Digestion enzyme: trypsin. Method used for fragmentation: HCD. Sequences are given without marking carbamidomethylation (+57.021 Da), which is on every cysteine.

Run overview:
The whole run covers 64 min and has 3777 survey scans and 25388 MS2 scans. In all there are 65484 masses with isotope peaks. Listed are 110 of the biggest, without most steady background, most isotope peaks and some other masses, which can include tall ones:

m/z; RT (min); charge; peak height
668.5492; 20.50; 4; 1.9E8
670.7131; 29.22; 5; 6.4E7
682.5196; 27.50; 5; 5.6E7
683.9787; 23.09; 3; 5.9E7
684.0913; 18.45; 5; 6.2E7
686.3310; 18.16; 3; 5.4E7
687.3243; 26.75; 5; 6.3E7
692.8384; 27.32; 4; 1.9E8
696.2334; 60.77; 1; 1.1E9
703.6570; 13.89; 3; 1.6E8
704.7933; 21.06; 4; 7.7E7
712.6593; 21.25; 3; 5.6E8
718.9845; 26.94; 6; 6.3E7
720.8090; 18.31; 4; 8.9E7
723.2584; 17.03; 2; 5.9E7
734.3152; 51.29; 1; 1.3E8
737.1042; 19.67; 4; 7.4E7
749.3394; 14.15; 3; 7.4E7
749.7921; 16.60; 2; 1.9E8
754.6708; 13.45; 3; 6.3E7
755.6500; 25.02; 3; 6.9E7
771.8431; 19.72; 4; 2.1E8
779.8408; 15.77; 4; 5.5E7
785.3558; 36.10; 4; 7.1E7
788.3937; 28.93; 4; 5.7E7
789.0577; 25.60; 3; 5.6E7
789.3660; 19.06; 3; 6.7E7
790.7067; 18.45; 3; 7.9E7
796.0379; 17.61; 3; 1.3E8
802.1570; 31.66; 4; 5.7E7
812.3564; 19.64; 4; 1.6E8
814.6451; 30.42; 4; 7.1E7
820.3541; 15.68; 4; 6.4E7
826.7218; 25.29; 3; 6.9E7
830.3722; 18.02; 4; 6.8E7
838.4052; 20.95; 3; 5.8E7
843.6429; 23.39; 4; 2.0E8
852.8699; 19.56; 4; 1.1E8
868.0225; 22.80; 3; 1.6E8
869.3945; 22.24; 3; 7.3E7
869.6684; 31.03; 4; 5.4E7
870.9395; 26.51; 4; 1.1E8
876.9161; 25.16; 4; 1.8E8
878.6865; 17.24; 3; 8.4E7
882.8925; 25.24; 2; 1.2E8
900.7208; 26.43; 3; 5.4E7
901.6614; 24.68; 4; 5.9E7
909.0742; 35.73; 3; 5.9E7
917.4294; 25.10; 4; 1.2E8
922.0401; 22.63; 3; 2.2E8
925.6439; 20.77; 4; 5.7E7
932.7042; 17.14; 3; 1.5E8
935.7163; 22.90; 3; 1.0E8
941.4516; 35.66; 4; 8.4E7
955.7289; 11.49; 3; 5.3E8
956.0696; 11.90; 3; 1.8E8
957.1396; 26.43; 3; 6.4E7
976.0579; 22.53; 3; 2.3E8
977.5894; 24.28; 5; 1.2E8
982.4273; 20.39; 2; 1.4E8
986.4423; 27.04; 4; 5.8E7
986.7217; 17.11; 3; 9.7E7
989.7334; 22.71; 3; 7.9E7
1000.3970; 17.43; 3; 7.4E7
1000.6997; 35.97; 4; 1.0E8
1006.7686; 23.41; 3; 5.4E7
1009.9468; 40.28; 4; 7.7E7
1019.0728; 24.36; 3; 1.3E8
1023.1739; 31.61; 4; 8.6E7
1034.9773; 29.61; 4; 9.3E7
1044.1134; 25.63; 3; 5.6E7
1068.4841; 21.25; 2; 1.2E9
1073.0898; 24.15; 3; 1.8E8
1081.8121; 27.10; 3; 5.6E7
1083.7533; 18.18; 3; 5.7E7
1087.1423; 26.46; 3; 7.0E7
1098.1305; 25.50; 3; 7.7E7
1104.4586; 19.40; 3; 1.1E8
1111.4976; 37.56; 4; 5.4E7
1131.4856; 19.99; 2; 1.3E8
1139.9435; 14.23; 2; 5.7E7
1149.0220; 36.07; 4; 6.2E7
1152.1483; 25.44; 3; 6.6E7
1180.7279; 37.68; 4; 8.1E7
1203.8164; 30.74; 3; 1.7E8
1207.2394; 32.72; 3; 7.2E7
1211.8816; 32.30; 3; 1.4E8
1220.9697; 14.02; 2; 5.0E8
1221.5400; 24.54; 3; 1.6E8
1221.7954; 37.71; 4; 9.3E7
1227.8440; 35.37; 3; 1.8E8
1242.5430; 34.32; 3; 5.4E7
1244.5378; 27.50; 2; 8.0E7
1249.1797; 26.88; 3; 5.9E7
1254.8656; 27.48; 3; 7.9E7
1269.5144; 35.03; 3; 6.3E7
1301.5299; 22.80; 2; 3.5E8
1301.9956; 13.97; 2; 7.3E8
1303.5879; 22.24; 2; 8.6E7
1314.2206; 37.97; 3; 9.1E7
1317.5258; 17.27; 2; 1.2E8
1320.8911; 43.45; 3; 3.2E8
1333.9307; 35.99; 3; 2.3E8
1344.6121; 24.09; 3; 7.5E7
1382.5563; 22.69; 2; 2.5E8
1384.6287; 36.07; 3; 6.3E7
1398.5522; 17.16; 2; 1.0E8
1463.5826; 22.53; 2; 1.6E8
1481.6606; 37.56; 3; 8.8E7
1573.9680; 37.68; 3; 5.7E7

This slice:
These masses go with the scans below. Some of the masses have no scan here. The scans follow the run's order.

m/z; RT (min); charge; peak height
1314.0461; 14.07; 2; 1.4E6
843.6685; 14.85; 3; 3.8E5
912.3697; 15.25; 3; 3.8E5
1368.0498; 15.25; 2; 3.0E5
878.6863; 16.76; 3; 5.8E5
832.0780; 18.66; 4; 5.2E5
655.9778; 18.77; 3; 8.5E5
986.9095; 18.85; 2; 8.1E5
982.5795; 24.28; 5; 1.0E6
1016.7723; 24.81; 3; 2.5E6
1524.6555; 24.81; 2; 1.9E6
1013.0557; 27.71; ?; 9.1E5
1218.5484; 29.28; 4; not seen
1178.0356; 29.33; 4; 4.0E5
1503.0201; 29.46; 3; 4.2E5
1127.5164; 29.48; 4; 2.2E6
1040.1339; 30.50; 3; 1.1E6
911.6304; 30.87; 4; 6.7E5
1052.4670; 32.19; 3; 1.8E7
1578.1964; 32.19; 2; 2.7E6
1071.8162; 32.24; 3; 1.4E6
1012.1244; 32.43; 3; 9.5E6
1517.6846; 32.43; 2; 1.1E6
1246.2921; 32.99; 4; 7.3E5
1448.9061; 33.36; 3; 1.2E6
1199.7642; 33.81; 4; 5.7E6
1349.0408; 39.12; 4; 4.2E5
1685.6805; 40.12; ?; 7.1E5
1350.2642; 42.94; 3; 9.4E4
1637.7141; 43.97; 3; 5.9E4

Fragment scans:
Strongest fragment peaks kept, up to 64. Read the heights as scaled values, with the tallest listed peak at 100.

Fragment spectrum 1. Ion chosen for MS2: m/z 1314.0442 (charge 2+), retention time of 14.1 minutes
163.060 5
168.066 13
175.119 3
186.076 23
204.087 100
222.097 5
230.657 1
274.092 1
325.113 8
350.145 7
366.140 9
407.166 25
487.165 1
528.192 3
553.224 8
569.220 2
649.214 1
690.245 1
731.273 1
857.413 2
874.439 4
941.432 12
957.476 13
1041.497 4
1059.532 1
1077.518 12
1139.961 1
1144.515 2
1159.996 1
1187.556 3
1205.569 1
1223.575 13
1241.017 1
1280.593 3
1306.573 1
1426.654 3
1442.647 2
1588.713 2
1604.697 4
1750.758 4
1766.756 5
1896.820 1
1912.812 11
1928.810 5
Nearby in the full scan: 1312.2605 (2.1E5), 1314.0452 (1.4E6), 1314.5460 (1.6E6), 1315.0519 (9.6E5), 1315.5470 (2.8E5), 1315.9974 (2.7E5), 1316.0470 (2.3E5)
Peak assignments: no assignments
Top hit: unidentified

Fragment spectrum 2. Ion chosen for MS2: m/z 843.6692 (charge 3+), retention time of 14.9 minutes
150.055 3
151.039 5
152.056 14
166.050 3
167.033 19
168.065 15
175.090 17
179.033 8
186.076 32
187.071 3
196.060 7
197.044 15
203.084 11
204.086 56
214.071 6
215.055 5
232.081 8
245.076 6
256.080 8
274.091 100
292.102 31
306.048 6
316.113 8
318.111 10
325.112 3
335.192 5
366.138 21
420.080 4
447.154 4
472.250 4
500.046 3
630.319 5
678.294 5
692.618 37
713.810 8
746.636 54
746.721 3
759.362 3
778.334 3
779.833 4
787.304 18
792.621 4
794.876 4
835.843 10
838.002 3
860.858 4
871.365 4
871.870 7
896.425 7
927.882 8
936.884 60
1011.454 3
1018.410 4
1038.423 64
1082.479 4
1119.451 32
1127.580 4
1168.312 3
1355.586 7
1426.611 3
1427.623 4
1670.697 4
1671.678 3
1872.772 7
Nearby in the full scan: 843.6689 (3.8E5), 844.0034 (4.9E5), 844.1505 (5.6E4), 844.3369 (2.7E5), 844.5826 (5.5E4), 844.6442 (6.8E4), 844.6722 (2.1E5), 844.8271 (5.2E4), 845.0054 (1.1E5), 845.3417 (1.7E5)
Peak assignments: y3 (335.192); y4 (472.250); y6 (630.319); y7 (759.362); y8 (896.425); y9 (1011.454); y10 (1082.479); y13 (1355.586); y13++ (678.294); y14 (1426.611); y14++ (713.810); y15++ (778.334); y16 (1670.697); y16++ (835.843); y17++ (871.365); b2 (203.084); b3 (318.111); b4 (447.154); a2 (175.090); HexNAc-2H2O oxonium (168.065); HexNAc-H2O oxonium (186.076); HexNAc oxonium (204.086); NeuAc-H2O oxonium (274.091); NeuAc oxonium (292.102); HexHexNAc oxonium (366.138); Y1+++ (692.618); Y0++ (936.884); Y1++ (1038.423); Y0 (1872.772); int. AD (187.071); int. DE (245.076); int. ADE (316.113); y17++ 13C (871.870); y14 13C (1427.623)
Top hit: MADEAGSEADHEGTHSTK plus O-linked sugar of composition HexNAc1Hex1NeuAc1 (+656.228 Da), site not determined (90%)

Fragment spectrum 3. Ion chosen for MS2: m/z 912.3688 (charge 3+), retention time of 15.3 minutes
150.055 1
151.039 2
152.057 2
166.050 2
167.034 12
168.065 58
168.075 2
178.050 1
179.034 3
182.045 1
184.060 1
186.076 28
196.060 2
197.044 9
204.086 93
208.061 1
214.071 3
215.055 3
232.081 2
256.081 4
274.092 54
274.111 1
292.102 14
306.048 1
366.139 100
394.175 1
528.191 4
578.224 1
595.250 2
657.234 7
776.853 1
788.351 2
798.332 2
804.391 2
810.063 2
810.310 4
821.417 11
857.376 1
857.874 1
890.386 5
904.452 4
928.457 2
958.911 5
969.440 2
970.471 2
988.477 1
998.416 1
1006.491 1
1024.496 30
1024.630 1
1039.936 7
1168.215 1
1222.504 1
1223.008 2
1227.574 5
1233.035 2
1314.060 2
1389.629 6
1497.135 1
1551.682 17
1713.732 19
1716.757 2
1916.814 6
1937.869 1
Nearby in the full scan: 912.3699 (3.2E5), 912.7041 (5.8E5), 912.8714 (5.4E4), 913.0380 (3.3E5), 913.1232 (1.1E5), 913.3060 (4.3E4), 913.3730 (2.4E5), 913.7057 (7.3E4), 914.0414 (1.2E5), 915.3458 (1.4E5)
Peak assignments: y3 (394.175); y5 (595.250); y5-NH3 (578.224); HexNAc-2H2O oxonium (168.065); HexNAc-H2O oxonium (186.076); HexNAc oxonium (204.086); NeuAc-H2O oxonium (274.092); NeuAc oxonium (292.102); HexHexNAc oxonium (366.139); Hex2HexNAc oxonium (528.191); HexHexNAcNeuAc oxonium (657.234); Y0 (821.417); Y5++ (857.376); Y1 (1024.496); Y2 (1227.574); Y3 (1389.629); Y4 (1551.682); Y5 (1713.732); Y5++ 13C (857.874)
Top hit: LISN[Glycan:HexNAc4Hex5NeuAc1]CSK (90%)

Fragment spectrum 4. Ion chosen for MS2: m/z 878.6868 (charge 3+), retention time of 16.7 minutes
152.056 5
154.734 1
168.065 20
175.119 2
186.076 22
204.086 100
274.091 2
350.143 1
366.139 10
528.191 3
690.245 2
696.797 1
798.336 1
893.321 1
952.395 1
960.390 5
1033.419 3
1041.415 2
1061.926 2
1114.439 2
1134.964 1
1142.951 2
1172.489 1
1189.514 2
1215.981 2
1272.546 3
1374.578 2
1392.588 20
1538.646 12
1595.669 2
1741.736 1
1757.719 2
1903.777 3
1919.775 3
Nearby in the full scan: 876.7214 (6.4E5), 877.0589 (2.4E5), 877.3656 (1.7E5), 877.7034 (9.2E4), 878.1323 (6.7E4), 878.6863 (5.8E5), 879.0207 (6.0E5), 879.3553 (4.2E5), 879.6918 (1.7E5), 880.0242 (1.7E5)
Peak assignments: no assignments
Top hit: no confident match

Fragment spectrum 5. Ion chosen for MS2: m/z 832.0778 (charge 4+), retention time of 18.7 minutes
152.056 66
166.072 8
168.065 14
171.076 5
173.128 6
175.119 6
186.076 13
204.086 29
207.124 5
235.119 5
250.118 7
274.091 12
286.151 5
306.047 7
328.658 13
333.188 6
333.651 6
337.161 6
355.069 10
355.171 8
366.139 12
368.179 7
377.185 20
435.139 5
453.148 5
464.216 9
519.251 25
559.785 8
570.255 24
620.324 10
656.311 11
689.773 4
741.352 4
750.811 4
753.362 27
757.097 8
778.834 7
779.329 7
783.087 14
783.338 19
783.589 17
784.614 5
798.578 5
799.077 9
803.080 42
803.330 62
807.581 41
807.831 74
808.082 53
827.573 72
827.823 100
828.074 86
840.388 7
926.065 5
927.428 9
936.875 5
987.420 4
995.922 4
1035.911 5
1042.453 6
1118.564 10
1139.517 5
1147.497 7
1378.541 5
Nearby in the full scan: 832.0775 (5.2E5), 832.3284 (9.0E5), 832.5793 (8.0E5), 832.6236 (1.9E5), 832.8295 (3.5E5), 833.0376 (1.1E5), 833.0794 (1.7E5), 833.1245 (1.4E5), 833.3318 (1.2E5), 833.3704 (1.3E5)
Peak assignments: y1 (175.119); y3 (333.188); y5 (519.251); y6 (656.311); y6++ (328.658); y7 (753.362); y7++ (377.185); y8 (840.388); y9 (927.428); y9++ (464.216); y10 (1042.453); y11++ (570.255); b2 (286.151); b3 (453.148); b3-H3PO4 (355.171); b3-H2O (435.139); b13-H2O++ (750.811); b15-H2O++ (807.831); b17-H2O++ (936.875); precursor-H3PO4++++ (807.581); precursor-H2O++++ (827.573); precursor-NH3++++ (827.823); int. PH-CO (207.124); int. PH (235.119); precursor-NH3++++ 13C (828.074)
Top hit: ERS[Phospho]PEGPREEEAAGGEEES[Phospho]PDSSPHGEASR (80%)

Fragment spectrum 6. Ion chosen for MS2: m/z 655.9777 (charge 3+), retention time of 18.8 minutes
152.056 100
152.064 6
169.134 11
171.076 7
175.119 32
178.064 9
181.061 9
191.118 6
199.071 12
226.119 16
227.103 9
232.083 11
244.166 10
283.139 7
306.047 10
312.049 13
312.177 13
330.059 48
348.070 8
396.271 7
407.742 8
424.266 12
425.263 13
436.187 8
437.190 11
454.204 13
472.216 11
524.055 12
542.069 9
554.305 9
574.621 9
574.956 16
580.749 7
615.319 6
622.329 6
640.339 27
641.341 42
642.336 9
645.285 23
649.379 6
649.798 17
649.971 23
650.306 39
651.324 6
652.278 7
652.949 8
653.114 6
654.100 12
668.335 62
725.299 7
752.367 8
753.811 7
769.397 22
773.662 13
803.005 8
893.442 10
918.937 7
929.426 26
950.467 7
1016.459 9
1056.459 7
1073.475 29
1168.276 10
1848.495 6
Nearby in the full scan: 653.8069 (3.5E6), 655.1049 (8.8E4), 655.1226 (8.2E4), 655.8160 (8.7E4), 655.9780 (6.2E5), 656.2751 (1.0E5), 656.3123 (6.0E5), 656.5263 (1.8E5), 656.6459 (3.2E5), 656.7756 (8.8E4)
Peak assignments: y1 (175.119); y2 (312.177); y3 (425.263); y4 (554.305); y5 (641.341); y6 (769.397); y7 (929.426); y8 (1016.459); y9 (1073.475); y11++ (649.798); y15+++ (574.621); y16++ (918.937); b4 (472.216); b6 (668.335); b8 (893.442); b9 (950.467); y6-NH3 (752.367); y9-NH3 (1056.459); b4-H2O (454.204); a6 (640.339); precursor-H2O+++ (649.971); precursor-NH3+++ (650.306); int. PQ (226.119); int. PQG (283.139); int. ARPV (424.266); y15+++ 13C (574.956)
Top hit: EDARPVPQGSCQSELHR (99%)

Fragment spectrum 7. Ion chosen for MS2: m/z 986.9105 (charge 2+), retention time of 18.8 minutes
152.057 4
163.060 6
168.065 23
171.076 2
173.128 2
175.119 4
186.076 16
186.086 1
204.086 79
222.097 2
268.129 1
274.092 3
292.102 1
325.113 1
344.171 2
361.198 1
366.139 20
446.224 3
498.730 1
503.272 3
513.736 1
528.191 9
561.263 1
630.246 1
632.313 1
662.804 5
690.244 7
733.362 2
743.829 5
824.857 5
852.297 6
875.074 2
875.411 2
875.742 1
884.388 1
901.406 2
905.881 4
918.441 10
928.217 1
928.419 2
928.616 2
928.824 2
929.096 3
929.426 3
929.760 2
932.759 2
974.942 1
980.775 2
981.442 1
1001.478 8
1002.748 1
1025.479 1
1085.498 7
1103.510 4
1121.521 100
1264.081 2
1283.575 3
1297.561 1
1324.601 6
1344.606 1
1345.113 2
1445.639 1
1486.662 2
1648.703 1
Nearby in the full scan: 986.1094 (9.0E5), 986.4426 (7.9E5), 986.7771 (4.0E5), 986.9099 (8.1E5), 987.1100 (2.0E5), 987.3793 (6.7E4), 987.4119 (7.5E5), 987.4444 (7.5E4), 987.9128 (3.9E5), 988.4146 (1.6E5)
Peak assignments: y1 (175.119); y2 (361.198); y4 (503.272); y5 (632.313); y6 (733.362); b2 (186.086); y2-NH3 (344.171); HexNAc-2H2O oxonium (168.065); HexNAc-H2O oxonium (186.076); HexNAc oxonium (204.086); HexHexNAc oxonium (366.139); Hex2HexNAc oxonium (528.191); Y1++ (561.263); Y2++ (662.804); Y3++ (743.829); Y4++ (824.857); Y5++ (905.881); Y0 (918.441); Y1 (1121.521); Y2 (1324.601); Y3 (1486.662); Y4 (1648.703)
Top hit: NATEAAWR, glycosylated (about 1054 Da of glycan, composition uncertain) (90%)

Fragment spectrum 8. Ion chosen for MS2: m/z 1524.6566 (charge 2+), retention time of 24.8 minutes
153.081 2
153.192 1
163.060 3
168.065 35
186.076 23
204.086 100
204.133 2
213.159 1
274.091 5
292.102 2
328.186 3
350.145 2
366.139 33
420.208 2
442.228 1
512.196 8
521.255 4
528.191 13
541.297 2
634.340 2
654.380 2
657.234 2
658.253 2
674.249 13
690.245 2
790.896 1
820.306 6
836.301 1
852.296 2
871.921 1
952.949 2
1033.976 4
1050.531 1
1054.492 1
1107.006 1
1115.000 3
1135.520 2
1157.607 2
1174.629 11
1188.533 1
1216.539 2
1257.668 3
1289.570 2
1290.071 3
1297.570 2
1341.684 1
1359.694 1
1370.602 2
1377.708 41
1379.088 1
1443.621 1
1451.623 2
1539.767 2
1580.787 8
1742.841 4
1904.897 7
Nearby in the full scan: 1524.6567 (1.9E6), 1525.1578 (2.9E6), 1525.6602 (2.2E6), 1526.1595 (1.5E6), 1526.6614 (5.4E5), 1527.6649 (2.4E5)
Peak assignments: y2 (204.133); y4 (420.208); y5 (521.255); y6 (634.340); b2 (213.159); b3 (328.186); b5 (541.297); b6 (654.380); HexNAc-2H2O oxonium (168.065); HexNAc-H2O oxonium (186.076); HexNAc oxonium (204.086); HexHexNAc oxonium (366.139); HexHexNAcFuc oxonium (512.196); Hex2HexNAc oxonium (528.191); Y2++ (790.896); Y3++ (871.921); Y4++ (952.949); Y5++ (1033.976); Y0 (1174.629); Y1 (1377.708); Y2 (1580.787); Y3 (1742.841); Y4 (1904.897); int. DVNL (442.228)
Top hit: IVDVNLTSEGK with an N-glycan of about 1874 Da, composition not settled (90%)

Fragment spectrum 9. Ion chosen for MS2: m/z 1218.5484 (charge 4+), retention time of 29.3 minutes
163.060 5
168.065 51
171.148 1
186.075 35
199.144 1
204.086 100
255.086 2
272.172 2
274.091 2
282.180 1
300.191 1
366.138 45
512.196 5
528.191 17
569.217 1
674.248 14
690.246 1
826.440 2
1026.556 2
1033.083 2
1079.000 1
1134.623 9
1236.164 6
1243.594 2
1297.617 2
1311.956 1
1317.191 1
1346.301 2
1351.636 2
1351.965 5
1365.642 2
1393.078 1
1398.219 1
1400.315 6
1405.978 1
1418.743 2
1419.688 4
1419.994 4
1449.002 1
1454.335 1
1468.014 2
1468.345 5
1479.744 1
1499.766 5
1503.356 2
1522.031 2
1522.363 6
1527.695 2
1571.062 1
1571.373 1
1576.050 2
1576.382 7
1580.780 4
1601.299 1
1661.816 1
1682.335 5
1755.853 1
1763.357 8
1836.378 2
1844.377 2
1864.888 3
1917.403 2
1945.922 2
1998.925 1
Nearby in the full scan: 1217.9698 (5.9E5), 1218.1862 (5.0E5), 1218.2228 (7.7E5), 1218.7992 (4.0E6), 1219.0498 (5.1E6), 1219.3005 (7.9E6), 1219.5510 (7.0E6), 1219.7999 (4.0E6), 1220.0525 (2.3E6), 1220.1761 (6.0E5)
Peak assignments: y7 (826.440); y9 (1026.556); b2 (199.144); b3 (300.191); b3-H2O (282.180); a2 (171.148); HexNAc-2H2O oxonium (168.065); HexNAc-H2O oxonium (186.075); HexNAc oxonium (204.086); NeuAc-H2O oxonium (274.091); HexHexNAc oxonium (366.138); Hex2HexNAc oxonium (528.191); Y0++ (1033.083); Y1++ (1134.623); Y2++ (1236.164); Y3++ (1317.191); Y4++ (1398.219)
Top hit: VVTVAALGTNISIHKDEIGK carrying about 2806 Da of N-glycan of unsettled composition (90%)

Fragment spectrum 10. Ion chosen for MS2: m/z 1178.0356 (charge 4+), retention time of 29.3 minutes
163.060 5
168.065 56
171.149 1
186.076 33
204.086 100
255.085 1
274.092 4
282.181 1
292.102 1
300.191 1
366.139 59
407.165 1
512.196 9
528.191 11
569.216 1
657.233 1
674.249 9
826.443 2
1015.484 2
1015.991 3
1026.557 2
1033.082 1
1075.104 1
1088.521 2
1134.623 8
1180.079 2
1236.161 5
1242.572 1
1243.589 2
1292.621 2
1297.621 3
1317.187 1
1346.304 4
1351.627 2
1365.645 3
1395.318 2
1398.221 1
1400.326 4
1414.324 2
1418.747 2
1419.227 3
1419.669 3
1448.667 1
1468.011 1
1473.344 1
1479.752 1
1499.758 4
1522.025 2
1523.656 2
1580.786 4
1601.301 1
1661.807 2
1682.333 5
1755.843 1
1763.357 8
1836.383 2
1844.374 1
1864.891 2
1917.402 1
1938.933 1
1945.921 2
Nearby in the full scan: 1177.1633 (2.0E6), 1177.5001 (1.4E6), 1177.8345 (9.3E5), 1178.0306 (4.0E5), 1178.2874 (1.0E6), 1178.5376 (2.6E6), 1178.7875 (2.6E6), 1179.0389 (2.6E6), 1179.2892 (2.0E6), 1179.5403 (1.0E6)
Peak assignments: no assignments
Top hit: no confident match

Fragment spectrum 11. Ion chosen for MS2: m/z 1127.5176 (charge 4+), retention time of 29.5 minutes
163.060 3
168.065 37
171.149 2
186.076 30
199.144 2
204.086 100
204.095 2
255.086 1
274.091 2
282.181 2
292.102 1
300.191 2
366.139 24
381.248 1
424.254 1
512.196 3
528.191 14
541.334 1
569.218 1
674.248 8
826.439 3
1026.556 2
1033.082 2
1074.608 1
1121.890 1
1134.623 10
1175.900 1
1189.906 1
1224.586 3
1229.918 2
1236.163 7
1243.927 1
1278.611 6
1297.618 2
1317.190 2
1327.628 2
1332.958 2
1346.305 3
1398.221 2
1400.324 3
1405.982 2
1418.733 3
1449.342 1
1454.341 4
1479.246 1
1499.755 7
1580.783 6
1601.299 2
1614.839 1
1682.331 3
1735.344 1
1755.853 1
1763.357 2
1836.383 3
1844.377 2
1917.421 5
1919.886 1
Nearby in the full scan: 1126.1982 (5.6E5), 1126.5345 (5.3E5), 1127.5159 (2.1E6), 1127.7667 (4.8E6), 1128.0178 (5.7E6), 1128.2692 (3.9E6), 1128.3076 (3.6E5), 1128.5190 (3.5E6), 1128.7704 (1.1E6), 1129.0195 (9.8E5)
Peak assignments: y7 (826.439); y9 (1026.556); b2 (199.144); b3 (300.191); b6 (541.334); b3-H2O (282.181); b4-H2O (381.248); a2 (171.149); HexNAc-2H2O oxonium (168.065); HexNAc-H2O oxonium (186.076); HexNAc oxonium (204.086); HexHexNAc oxonium (366.139); HexHexNAcFuc oxonium (512.196); Hex2HexNAc oxonium (528.191); Y0++ (1033.082); Y1++ (1134.623); Y2++ (1236.163); Y3++ (1317.190); Y4++ (1398.221); Y5++ (1479.246)
Top hit: VVTVAALGTNISIHKDEIGK carrying about 2442 Da of N-glycan of unsettled composition (90%)

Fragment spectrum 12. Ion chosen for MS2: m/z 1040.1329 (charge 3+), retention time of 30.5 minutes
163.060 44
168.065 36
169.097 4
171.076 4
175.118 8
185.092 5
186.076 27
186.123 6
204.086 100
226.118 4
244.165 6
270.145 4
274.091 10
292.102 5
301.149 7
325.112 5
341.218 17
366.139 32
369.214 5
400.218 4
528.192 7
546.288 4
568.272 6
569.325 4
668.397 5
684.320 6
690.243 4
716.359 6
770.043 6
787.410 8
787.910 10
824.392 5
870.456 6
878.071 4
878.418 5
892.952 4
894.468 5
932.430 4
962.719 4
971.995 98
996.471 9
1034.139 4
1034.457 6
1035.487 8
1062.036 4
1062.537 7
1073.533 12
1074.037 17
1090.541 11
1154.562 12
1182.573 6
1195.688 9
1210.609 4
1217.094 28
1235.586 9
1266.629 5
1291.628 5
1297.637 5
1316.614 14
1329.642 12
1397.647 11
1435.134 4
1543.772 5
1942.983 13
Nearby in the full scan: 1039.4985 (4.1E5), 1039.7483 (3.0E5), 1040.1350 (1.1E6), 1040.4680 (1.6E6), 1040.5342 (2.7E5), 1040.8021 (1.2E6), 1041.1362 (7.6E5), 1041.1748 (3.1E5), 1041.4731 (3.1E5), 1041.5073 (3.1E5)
Peak assignments: y1 (175.118); b2 (186.123); b3 (301.149); b4 (400.218); b2-NH3 (169.097); HexNAc-2H2O oxonium (168.065); HexNAc-H2O oxonium (186.076); HexNAc oxonium (204.086); HexHexNAc oxonium (366.139); Hex2HexNAc oxonium (528.192); Y3+++ (770.043); Y0++ (870.456); Y5+++ (878.071); Y1++ (971.995); Y2++ (1073.533); Y3++ (1154.562); Y4++ (1235.586); Y5++ (1316.614); Y1 (1942.983); Y2++ 13C (1074.037)
Top hit: GKDVTIFSVGVYNANR, glycosylated (about 1378 Da of glycan, composition uncertain) (90%)

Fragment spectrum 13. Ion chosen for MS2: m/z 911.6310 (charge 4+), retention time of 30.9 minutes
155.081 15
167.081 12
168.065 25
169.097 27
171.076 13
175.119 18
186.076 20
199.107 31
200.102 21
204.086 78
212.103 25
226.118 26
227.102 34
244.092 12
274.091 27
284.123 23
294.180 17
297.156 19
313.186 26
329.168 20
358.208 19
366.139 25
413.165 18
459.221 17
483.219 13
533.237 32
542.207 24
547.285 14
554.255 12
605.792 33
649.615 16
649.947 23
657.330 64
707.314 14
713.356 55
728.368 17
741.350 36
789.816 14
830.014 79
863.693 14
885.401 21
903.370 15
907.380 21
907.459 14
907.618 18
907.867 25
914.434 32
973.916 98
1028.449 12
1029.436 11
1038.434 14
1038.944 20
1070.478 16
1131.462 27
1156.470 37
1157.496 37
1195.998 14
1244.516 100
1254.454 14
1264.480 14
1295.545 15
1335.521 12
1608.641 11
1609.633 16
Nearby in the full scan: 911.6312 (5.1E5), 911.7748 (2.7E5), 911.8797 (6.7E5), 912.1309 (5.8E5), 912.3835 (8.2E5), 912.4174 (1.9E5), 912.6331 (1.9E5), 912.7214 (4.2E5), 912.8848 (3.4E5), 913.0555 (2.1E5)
Peak assignments: y10 (1264.480); y11 (1335.521); y13 (1608.641); y17++ (973.916); y17+++ (649.615); y18++ (1038.434); y20++ (1131.462); y21++ (1195.998); y22++ (1244.516); y22+++ (830.014); y23+++ (863.693); b2 (200.102); b3 (313.186); b5 (547.285); b6 (707.314); b10 (1156.470); y18-H2O++ (1029.436); b4-NH3 (459.221); precursor-NH3++++ (907.380); int. PAG (226.118); int. PEG (284.123); int. PEGE (413.165); int. PEGEE (542.207); y17+++ 13C (649.947); y18++ 13C (1038.944); y13 13C (1609.633)
Top hit: QALYACSTCTPEGEEPAGICLACSYECHGSHK (90%)

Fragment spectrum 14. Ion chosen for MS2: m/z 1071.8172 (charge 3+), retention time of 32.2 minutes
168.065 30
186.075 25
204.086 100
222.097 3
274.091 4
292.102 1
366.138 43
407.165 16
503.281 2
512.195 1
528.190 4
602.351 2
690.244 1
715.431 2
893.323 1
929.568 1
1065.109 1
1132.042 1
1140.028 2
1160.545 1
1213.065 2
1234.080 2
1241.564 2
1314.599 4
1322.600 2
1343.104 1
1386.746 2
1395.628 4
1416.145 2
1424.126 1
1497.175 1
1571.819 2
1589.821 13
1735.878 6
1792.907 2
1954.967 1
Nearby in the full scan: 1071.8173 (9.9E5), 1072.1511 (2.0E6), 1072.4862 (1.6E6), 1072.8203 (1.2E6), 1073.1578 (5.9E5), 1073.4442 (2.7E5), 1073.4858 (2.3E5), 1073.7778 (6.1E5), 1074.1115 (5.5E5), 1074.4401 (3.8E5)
Peak assignments: y4 (503.281); y5 (602.351); y6 (715.431); y8 (929.568); HexNAc-2H2O oxonium (168.065); HexNAc-H2O oxonium (186.075); HexNAc oxonium (204.086); HexHexNAc oxonium (366.138); Hex2HexNAc oxonium (528.190); Y5++ (1140.028); Y0 (1386.746); Y1 (1589.821); Y2 (1792.907); Y3 (1954.967)
Top hit: EVNDTLLVNELK, glycosylated (about 1826 Da of glycan, composition uncertain), taking the precursor as the M+1 isotope peak (90%)

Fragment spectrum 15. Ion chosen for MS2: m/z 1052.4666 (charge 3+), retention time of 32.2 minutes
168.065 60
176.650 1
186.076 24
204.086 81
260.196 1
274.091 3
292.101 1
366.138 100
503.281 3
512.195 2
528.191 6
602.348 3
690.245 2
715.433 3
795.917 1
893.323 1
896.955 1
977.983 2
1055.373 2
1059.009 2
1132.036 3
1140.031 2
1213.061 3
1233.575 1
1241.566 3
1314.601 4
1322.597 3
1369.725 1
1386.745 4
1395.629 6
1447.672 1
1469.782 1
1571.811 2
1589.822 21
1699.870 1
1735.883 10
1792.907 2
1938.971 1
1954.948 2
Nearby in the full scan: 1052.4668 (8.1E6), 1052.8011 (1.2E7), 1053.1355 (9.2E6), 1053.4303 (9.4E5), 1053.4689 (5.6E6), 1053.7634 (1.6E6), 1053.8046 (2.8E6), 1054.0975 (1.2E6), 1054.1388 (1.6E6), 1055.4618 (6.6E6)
Peak assignments: y2 (260.196); y4 (503.281); y5 (602.348); y6 (715.433); HexNAc-2H2O oxonium (168.065); HexNAc-H2O oxonium (186.076); HexNAc oxonium (204.086); HexHexNAc oxonium (366.138); HexHexNAcFuc oxonium (512.195); Hex2HexNAc oxonium (528.191); Y2++ (896.955); Y3++ (977.983); Y4++ (1059.009); Y5++ (1140.031); Y0 (1386.745); Y1 (1589.822); Y1+Fuc (1735.883); Y2 (1792.907); Y2+Fuc (1938.971); Y3 (1954.948)
Top hit: EVNDTLLVNELK, glycosylated (about 1769 Da of glycan, composition uncertain) (90%)

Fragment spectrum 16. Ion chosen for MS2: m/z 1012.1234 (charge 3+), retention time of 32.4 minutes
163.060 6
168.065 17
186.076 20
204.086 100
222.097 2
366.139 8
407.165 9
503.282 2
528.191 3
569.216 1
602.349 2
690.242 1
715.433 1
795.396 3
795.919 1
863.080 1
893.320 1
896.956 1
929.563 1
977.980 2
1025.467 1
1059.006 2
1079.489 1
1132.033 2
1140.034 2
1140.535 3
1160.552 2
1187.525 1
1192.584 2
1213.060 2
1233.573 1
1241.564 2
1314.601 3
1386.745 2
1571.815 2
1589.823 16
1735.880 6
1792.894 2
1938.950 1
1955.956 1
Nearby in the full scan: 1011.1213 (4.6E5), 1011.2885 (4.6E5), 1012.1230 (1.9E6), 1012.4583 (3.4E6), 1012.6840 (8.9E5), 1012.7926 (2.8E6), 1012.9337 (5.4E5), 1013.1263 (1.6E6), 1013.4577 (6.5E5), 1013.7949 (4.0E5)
Peak assignments: y4 (503.282); y5 (602.349); y6 (715.433); y8 (929.563); HexNAc-2H2O oxonium (168.065); HexNAc-H2O oxonium (186.076); HexNAc oxonium (204.086); HexHexNAc oxonium (366.139); Hex2HexNAc oxonium (528.191); Y2++ (896.956); Y3++ (977.980); Y4++ (1059.006); Y5++ (1140.034); Y0 (1386.745); Y1 (1589.823); Y1+Fuc (1735.880); Y2 (1792.894); Y2+Fuc (1938.950); Y5++ 13C (1140.535)
Top hit: EVN[Glycan:HexNAc5Hex3Fuc1]DTLLVNELK (90%)

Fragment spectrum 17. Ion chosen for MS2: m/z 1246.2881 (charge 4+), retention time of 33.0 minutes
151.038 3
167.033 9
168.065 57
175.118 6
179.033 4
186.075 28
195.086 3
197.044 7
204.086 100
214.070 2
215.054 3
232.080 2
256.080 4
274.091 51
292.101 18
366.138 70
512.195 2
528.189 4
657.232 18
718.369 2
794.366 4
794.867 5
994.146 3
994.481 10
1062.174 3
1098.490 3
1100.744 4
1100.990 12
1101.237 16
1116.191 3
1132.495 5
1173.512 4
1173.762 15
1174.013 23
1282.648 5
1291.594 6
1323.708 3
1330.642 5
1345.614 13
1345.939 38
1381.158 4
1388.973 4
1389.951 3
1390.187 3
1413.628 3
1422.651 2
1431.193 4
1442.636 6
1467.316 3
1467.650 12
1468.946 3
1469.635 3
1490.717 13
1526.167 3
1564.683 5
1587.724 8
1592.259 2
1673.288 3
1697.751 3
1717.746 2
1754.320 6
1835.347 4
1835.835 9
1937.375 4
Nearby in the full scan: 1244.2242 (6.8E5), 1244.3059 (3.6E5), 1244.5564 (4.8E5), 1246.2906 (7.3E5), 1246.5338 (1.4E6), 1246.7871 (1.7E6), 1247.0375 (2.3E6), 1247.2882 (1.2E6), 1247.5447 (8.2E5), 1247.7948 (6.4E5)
Peak assignments: no assignments
Top hit: unidentified

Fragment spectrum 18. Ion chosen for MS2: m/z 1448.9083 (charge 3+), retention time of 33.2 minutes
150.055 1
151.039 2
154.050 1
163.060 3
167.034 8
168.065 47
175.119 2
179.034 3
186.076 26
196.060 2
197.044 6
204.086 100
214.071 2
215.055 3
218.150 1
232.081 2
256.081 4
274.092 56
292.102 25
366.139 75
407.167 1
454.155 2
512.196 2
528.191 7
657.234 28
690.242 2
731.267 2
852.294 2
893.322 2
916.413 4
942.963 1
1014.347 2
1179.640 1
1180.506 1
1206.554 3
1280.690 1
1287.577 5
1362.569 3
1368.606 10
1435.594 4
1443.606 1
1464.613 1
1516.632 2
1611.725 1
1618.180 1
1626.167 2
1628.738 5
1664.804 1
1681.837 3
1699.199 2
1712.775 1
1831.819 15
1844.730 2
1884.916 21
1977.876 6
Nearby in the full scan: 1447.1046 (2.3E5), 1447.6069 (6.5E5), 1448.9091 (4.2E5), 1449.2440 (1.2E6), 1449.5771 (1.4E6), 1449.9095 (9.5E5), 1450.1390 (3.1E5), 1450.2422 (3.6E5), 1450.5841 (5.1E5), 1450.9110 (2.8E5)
Peak assignments: no assignments
Top hit: unidentified

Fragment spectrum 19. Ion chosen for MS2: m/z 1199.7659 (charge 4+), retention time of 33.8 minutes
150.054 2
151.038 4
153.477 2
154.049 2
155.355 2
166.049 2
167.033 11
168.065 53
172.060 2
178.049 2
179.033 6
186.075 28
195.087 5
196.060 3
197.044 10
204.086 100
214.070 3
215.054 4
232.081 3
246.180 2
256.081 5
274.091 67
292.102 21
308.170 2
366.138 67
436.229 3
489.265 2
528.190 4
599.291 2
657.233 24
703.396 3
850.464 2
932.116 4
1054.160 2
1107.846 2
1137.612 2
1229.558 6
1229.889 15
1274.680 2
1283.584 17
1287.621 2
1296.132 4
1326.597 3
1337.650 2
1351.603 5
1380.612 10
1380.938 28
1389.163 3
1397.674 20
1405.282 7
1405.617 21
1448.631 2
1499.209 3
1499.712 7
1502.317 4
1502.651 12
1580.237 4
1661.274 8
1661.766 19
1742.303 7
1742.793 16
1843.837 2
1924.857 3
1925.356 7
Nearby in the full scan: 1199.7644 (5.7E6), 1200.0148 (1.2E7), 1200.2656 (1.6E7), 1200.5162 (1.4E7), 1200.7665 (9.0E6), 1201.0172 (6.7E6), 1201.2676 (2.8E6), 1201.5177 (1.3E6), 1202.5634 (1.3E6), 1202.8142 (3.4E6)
Peak assignments: no assignments
Top hit: unidentified

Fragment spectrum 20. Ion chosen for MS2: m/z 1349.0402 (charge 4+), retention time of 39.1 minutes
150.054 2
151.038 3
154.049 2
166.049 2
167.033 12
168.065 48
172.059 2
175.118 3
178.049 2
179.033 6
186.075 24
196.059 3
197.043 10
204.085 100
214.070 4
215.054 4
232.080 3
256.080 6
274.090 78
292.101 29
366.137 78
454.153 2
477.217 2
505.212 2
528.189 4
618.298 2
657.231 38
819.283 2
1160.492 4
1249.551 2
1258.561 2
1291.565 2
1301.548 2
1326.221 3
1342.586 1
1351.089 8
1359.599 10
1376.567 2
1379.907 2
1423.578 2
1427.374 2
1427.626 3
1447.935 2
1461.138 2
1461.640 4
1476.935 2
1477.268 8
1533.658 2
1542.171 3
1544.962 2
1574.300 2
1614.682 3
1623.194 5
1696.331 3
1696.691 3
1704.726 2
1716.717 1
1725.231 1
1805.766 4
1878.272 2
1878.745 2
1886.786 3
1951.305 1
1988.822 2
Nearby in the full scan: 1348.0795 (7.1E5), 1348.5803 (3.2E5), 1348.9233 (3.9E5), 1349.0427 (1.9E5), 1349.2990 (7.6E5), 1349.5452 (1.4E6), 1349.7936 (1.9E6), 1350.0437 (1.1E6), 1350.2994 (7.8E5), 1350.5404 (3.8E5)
Peak assignments: no assignments
Top hit: unknown

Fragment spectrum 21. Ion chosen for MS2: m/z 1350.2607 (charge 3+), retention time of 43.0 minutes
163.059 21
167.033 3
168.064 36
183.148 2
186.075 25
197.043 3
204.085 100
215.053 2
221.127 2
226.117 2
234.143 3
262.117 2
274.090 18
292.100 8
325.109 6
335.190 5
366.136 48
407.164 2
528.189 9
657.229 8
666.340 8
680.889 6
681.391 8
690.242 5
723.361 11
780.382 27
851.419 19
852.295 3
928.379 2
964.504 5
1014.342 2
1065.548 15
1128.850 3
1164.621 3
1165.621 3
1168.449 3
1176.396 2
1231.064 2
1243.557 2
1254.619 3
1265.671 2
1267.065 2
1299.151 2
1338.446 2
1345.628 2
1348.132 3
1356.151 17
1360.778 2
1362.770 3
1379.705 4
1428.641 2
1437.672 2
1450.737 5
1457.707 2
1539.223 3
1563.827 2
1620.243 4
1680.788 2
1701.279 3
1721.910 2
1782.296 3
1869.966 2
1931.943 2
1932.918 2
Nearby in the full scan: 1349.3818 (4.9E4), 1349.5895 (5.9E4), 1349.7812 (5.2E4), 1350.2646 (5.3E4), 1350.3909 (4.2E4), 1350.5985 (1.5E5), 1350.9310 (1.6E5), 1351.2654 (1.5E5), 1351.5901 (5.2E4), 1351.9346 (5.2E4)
Peak assignments: y2 (234.143); y3 (335.190); y6 (666.340); y7 (723.361); y8 (780.382); y9 (851.419); y10 (964.504); y11 (1065.548); y12 (1164.621); y13 (1265.671); y14 (1379.705); y15 (1450.737); y16 (1563.827); b11 (1243.557); b8-NH3 (928.379); a2 (221.127); HexNAc-2H2O oxonium (168.064); HexNAc-H2O oxonium (186.075); HexNAc oxonium (204.085); HexHexNAc oxonium (366.136); Hex2HexNAc oxonium (528.189); Y0++ (1254.619); Y1++ (1356.151); int. FN (262.117); y12 13C (1165.621)
Top hit: TFNYNFSALANTVTLAGGPSFTSK plus an N-glycan near 1541 Da; its composition is open (90%)

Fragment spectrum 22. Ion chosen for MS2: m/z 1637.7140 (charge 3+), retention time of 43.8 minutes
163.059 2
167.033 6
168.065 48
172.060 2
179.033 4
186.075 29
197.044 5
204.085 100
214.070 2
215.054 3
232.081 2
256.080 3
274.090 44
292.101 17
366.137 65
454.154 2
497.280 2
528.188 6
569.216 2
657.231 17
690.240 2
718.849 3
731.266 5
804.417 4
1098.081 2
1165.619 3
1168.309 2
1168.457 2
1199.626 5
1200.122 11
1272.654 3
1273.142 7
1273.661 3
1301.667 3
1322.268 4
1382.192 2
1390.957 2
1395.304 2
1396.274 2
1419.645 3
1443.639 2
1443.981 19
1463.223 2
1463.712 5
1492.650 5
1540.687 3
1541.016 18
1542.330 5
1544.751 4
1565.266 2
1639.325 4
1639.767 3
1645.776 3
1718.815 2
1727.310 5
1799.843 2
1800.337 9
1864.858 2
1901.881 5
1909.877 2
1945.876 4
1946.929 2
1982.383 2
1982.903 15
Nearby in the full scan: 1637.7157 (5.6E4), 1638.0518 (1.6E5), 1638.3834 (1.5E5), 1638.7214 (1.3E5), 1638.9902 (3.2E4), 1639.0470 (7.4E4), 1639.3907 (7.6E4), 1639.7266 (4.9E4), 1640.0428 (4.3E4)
Peak assignments: no assignments
Top hit: not identified

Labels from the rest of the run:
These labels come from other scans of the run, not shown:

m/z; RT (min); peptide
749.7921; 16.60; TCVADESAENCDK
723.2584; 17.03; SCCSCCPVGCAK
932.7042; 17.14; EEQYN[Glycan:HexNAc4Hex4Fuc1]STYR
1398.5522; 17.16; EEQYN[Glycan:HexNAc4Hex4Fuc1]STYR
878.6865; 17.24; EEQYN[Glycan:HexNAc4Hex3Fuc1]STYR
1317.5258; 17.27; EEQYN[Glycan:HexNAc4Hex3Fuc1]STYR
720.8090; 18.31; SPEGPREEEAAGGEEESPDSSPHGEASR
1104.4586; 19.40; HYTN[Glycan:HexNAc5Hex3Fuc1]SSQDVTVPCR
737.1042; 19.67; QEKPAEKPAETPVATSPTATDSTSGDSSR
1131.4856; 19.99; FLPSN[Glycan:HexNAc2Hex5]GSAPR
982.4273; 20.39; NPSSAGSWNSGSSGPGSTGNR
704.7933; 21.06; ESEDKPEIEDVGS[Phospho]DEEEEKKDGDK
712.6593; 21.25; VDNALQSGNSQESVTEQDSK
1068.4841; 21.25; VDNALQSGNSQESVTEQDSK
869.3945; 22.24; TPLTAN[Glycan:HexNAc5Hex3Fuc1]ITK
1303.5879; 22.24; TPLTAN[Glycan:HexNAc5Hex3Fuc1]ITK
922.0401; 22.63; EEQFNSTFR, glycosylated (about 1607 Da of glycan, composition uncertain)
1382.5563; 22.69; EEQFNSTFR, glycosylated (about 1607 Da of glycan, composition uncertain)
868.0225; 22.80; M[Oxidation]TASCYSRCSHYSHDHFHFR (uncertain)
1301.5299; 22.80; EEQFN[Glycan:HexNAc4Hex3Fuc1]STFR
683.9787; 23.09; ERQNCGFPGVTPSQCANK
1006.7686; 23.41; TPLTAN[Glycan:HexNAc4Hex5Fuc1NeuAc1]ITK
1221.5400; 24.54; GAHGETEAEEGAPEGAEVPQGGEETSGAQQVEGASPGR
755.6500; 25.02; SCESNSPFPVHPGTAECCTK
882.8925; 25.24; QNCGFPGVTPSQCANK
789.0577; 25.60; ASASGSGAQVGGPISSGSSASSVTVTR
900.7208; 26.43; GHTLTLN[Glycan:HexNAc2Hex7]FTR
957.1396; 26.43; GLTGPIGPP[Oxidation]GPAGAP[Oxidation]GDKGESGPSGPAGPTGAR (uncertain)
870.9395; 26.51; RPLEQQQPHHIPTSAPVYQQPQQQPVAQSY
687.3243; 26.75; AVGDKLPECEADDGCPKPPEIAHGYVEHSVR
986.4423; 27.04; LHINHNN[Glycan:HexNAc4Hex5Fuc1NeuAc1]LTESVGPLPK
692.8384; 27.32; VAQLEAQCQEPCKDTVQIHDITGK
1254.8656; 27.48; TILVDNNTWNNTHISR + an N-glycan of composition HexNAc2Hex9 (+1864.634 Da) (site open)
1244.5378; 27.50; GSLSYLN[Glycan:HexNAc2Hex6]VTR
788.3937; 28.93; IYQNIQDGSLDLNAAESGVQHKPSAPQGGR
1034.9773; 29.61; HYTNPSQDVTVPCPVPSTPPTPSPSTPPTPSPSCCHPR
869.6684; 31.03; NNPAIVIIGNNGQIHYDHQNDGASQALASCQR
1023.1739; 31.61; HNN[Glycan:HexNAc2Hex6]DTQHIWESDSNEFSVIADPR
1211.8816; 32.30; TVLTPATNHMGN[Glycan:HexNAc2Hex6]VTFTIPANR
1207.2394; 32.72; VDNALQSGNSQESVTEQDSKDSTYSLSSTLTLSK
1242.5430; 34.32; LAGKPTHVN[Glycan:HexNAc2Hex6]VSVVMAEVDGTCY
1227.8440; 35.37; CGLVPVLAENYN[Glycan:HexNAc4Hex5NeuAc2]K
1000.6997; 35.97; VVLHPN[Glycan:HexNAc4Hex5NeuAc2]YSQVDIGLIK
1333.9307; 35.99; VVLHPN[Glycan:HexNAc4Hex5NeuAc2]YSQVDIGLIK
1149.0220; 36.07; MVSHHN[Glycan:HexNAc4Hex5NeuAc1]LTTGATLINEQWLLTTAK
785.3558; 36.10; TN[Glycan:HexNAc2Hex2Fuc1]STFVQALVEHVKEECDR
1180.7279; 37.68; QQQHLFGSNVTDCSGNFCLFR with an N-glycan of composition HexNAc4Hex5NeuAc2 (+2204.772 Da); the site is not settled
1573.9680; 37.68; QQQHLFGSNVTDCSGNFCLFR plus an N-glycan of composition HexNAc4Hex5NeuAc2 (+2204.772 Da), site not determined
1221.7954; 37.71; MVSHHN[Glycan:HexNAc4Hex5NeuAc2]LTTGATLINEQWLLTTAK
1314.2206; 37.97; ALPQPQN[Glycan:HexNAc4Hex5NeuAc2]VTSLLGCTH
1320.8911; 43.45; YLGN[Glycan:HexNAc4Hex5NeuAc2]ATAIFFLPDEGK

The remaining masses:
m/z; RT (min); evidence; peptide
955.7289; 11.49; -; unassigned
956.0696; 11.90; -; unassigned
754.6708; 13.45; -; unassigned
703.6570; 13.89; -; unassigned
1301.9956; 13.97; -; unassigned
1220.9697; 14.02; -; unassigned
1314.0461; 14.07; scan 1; unassigned
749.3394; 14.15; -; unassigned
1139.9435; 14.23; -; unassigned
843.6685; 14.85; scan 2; MADEAGSEADHEGTHSTK + O-linked sugar of composition HexNAc1Hex1NeuAc1 (+656.228 Da) (site open)
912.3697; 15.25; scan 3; LISN[Glycan:HexNAc4Hex5NeuAc1]CSK
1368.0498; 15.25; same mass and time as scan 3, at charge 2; LISN[Glycan:HexNAc4Hex5NeuAc1]CSK
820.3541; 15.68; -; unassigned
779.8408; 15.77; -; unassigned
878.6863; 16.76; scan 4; unassigned
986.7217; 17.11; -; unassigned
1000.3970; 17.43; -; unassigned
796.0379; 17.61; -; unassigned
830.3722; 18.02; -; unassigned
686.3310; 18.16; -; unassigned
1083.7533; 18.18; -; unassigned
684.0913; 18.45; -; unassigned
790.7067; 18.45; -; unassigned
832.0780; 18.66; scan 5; ERS[Phospho]PEGPREEEAAGGEEES[Phospho]PDSSPHGEASR (uncertain)
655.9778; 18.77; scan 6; EDARPVPQGSCQSELHR
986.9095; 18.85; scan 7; NATEAAWR plus an N-glycan near 1054 Da; its composition is open
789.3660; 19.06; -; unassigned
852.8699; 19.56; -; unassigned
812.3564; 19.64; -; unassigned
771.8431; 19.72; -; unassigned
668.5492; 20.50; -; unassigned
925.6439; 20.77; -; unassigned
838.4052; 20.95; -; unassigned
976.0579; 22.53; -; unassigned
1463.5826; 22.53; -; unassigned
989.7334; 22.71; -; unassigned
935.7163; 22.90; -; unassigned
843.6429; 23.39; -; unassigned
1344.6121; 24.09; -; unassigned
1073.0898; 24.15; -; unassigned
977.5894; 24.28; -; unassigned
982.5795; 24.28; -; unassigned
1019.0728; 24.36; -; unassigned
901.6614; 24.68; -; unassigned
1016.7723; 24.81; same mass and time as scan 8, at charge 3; IVDVNLTSEGK carrying about 1874 Da of N-glycan of unsettled composition
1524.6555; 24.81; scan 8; IVDVNLTSEGK plus an N-glycan near 1874 Da; its composition is open
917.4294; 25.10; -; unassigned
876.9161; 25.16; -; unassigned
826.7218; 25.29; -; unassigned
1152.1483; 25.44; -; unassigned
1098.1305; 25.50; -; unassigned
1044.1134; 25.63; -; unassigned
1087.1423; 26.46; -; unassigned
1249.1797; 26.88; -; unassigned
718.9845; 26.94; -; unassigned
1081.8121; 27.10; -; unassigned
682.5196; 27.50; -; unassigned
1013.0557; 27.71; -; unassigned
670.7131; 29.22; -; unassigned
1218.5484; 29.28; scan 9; VVTVAALGTNISIHKDEIGK plus an N-glycan near 2806 Da; its composition is open
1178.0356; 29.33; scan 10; unassigned
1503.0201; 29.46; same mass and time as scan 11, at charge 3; VVTVAALGTNISIHKDEIGK with an N-glycan of about 2442 Da, composition not settled
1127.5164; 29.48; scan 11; VVTVAALGTNISIHKDEIGK plus an N-glycan near 2442 Da; its composition is open
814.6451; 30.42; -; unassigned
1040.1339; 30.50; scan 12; GKDVTIFSVGVYNANR carrying about 1378 Da of N-glycan of unsettled composition
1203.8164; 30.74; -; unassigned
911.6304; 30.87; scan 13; QALYACSTCTPEGEEPAGICLACSYECHGSHK
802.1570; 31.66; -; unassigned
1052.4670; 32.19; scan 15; EVNDTLLVNELK, glycosylated (about 1769 Da of glycan, composition uncertain)
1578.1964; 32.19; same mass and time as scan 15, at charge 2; EVNDTLLVNELK, glycosylated (about 1769 Da of glycan, composition uncertain)
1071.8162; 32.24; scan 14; EVNDTLLVNELK with an N-glycan of about 1826 Da, composition not settled, taking the precursor as the M+1 isotope peak
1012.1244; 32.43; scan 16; EVN[Glycan:HexNAc5Hex3Fuc1]DTLLVNELK
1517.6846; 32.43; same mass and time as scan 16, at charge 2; EVN[Glycan:HexNAc5Hex3Fuc1]DTLLVNELK
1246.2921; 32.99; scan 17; unassigned
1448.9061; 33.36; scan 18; unassigned
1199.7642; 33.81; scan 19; unassigned
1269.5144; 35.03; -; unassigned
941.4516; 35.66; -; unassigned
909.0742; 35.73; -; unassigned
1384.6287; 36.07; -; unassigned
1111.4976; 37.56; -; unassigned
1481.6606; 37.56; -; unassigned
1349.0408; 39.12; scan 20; unassigned
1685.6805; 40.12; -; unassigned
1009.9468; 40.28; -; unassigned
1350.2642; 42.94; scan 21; TFNYNFSALANTVTLAGGPSFTSK, glycosylated (about 1541 Da of glycan, composition uncertain)
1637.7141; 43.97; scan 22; unassigned
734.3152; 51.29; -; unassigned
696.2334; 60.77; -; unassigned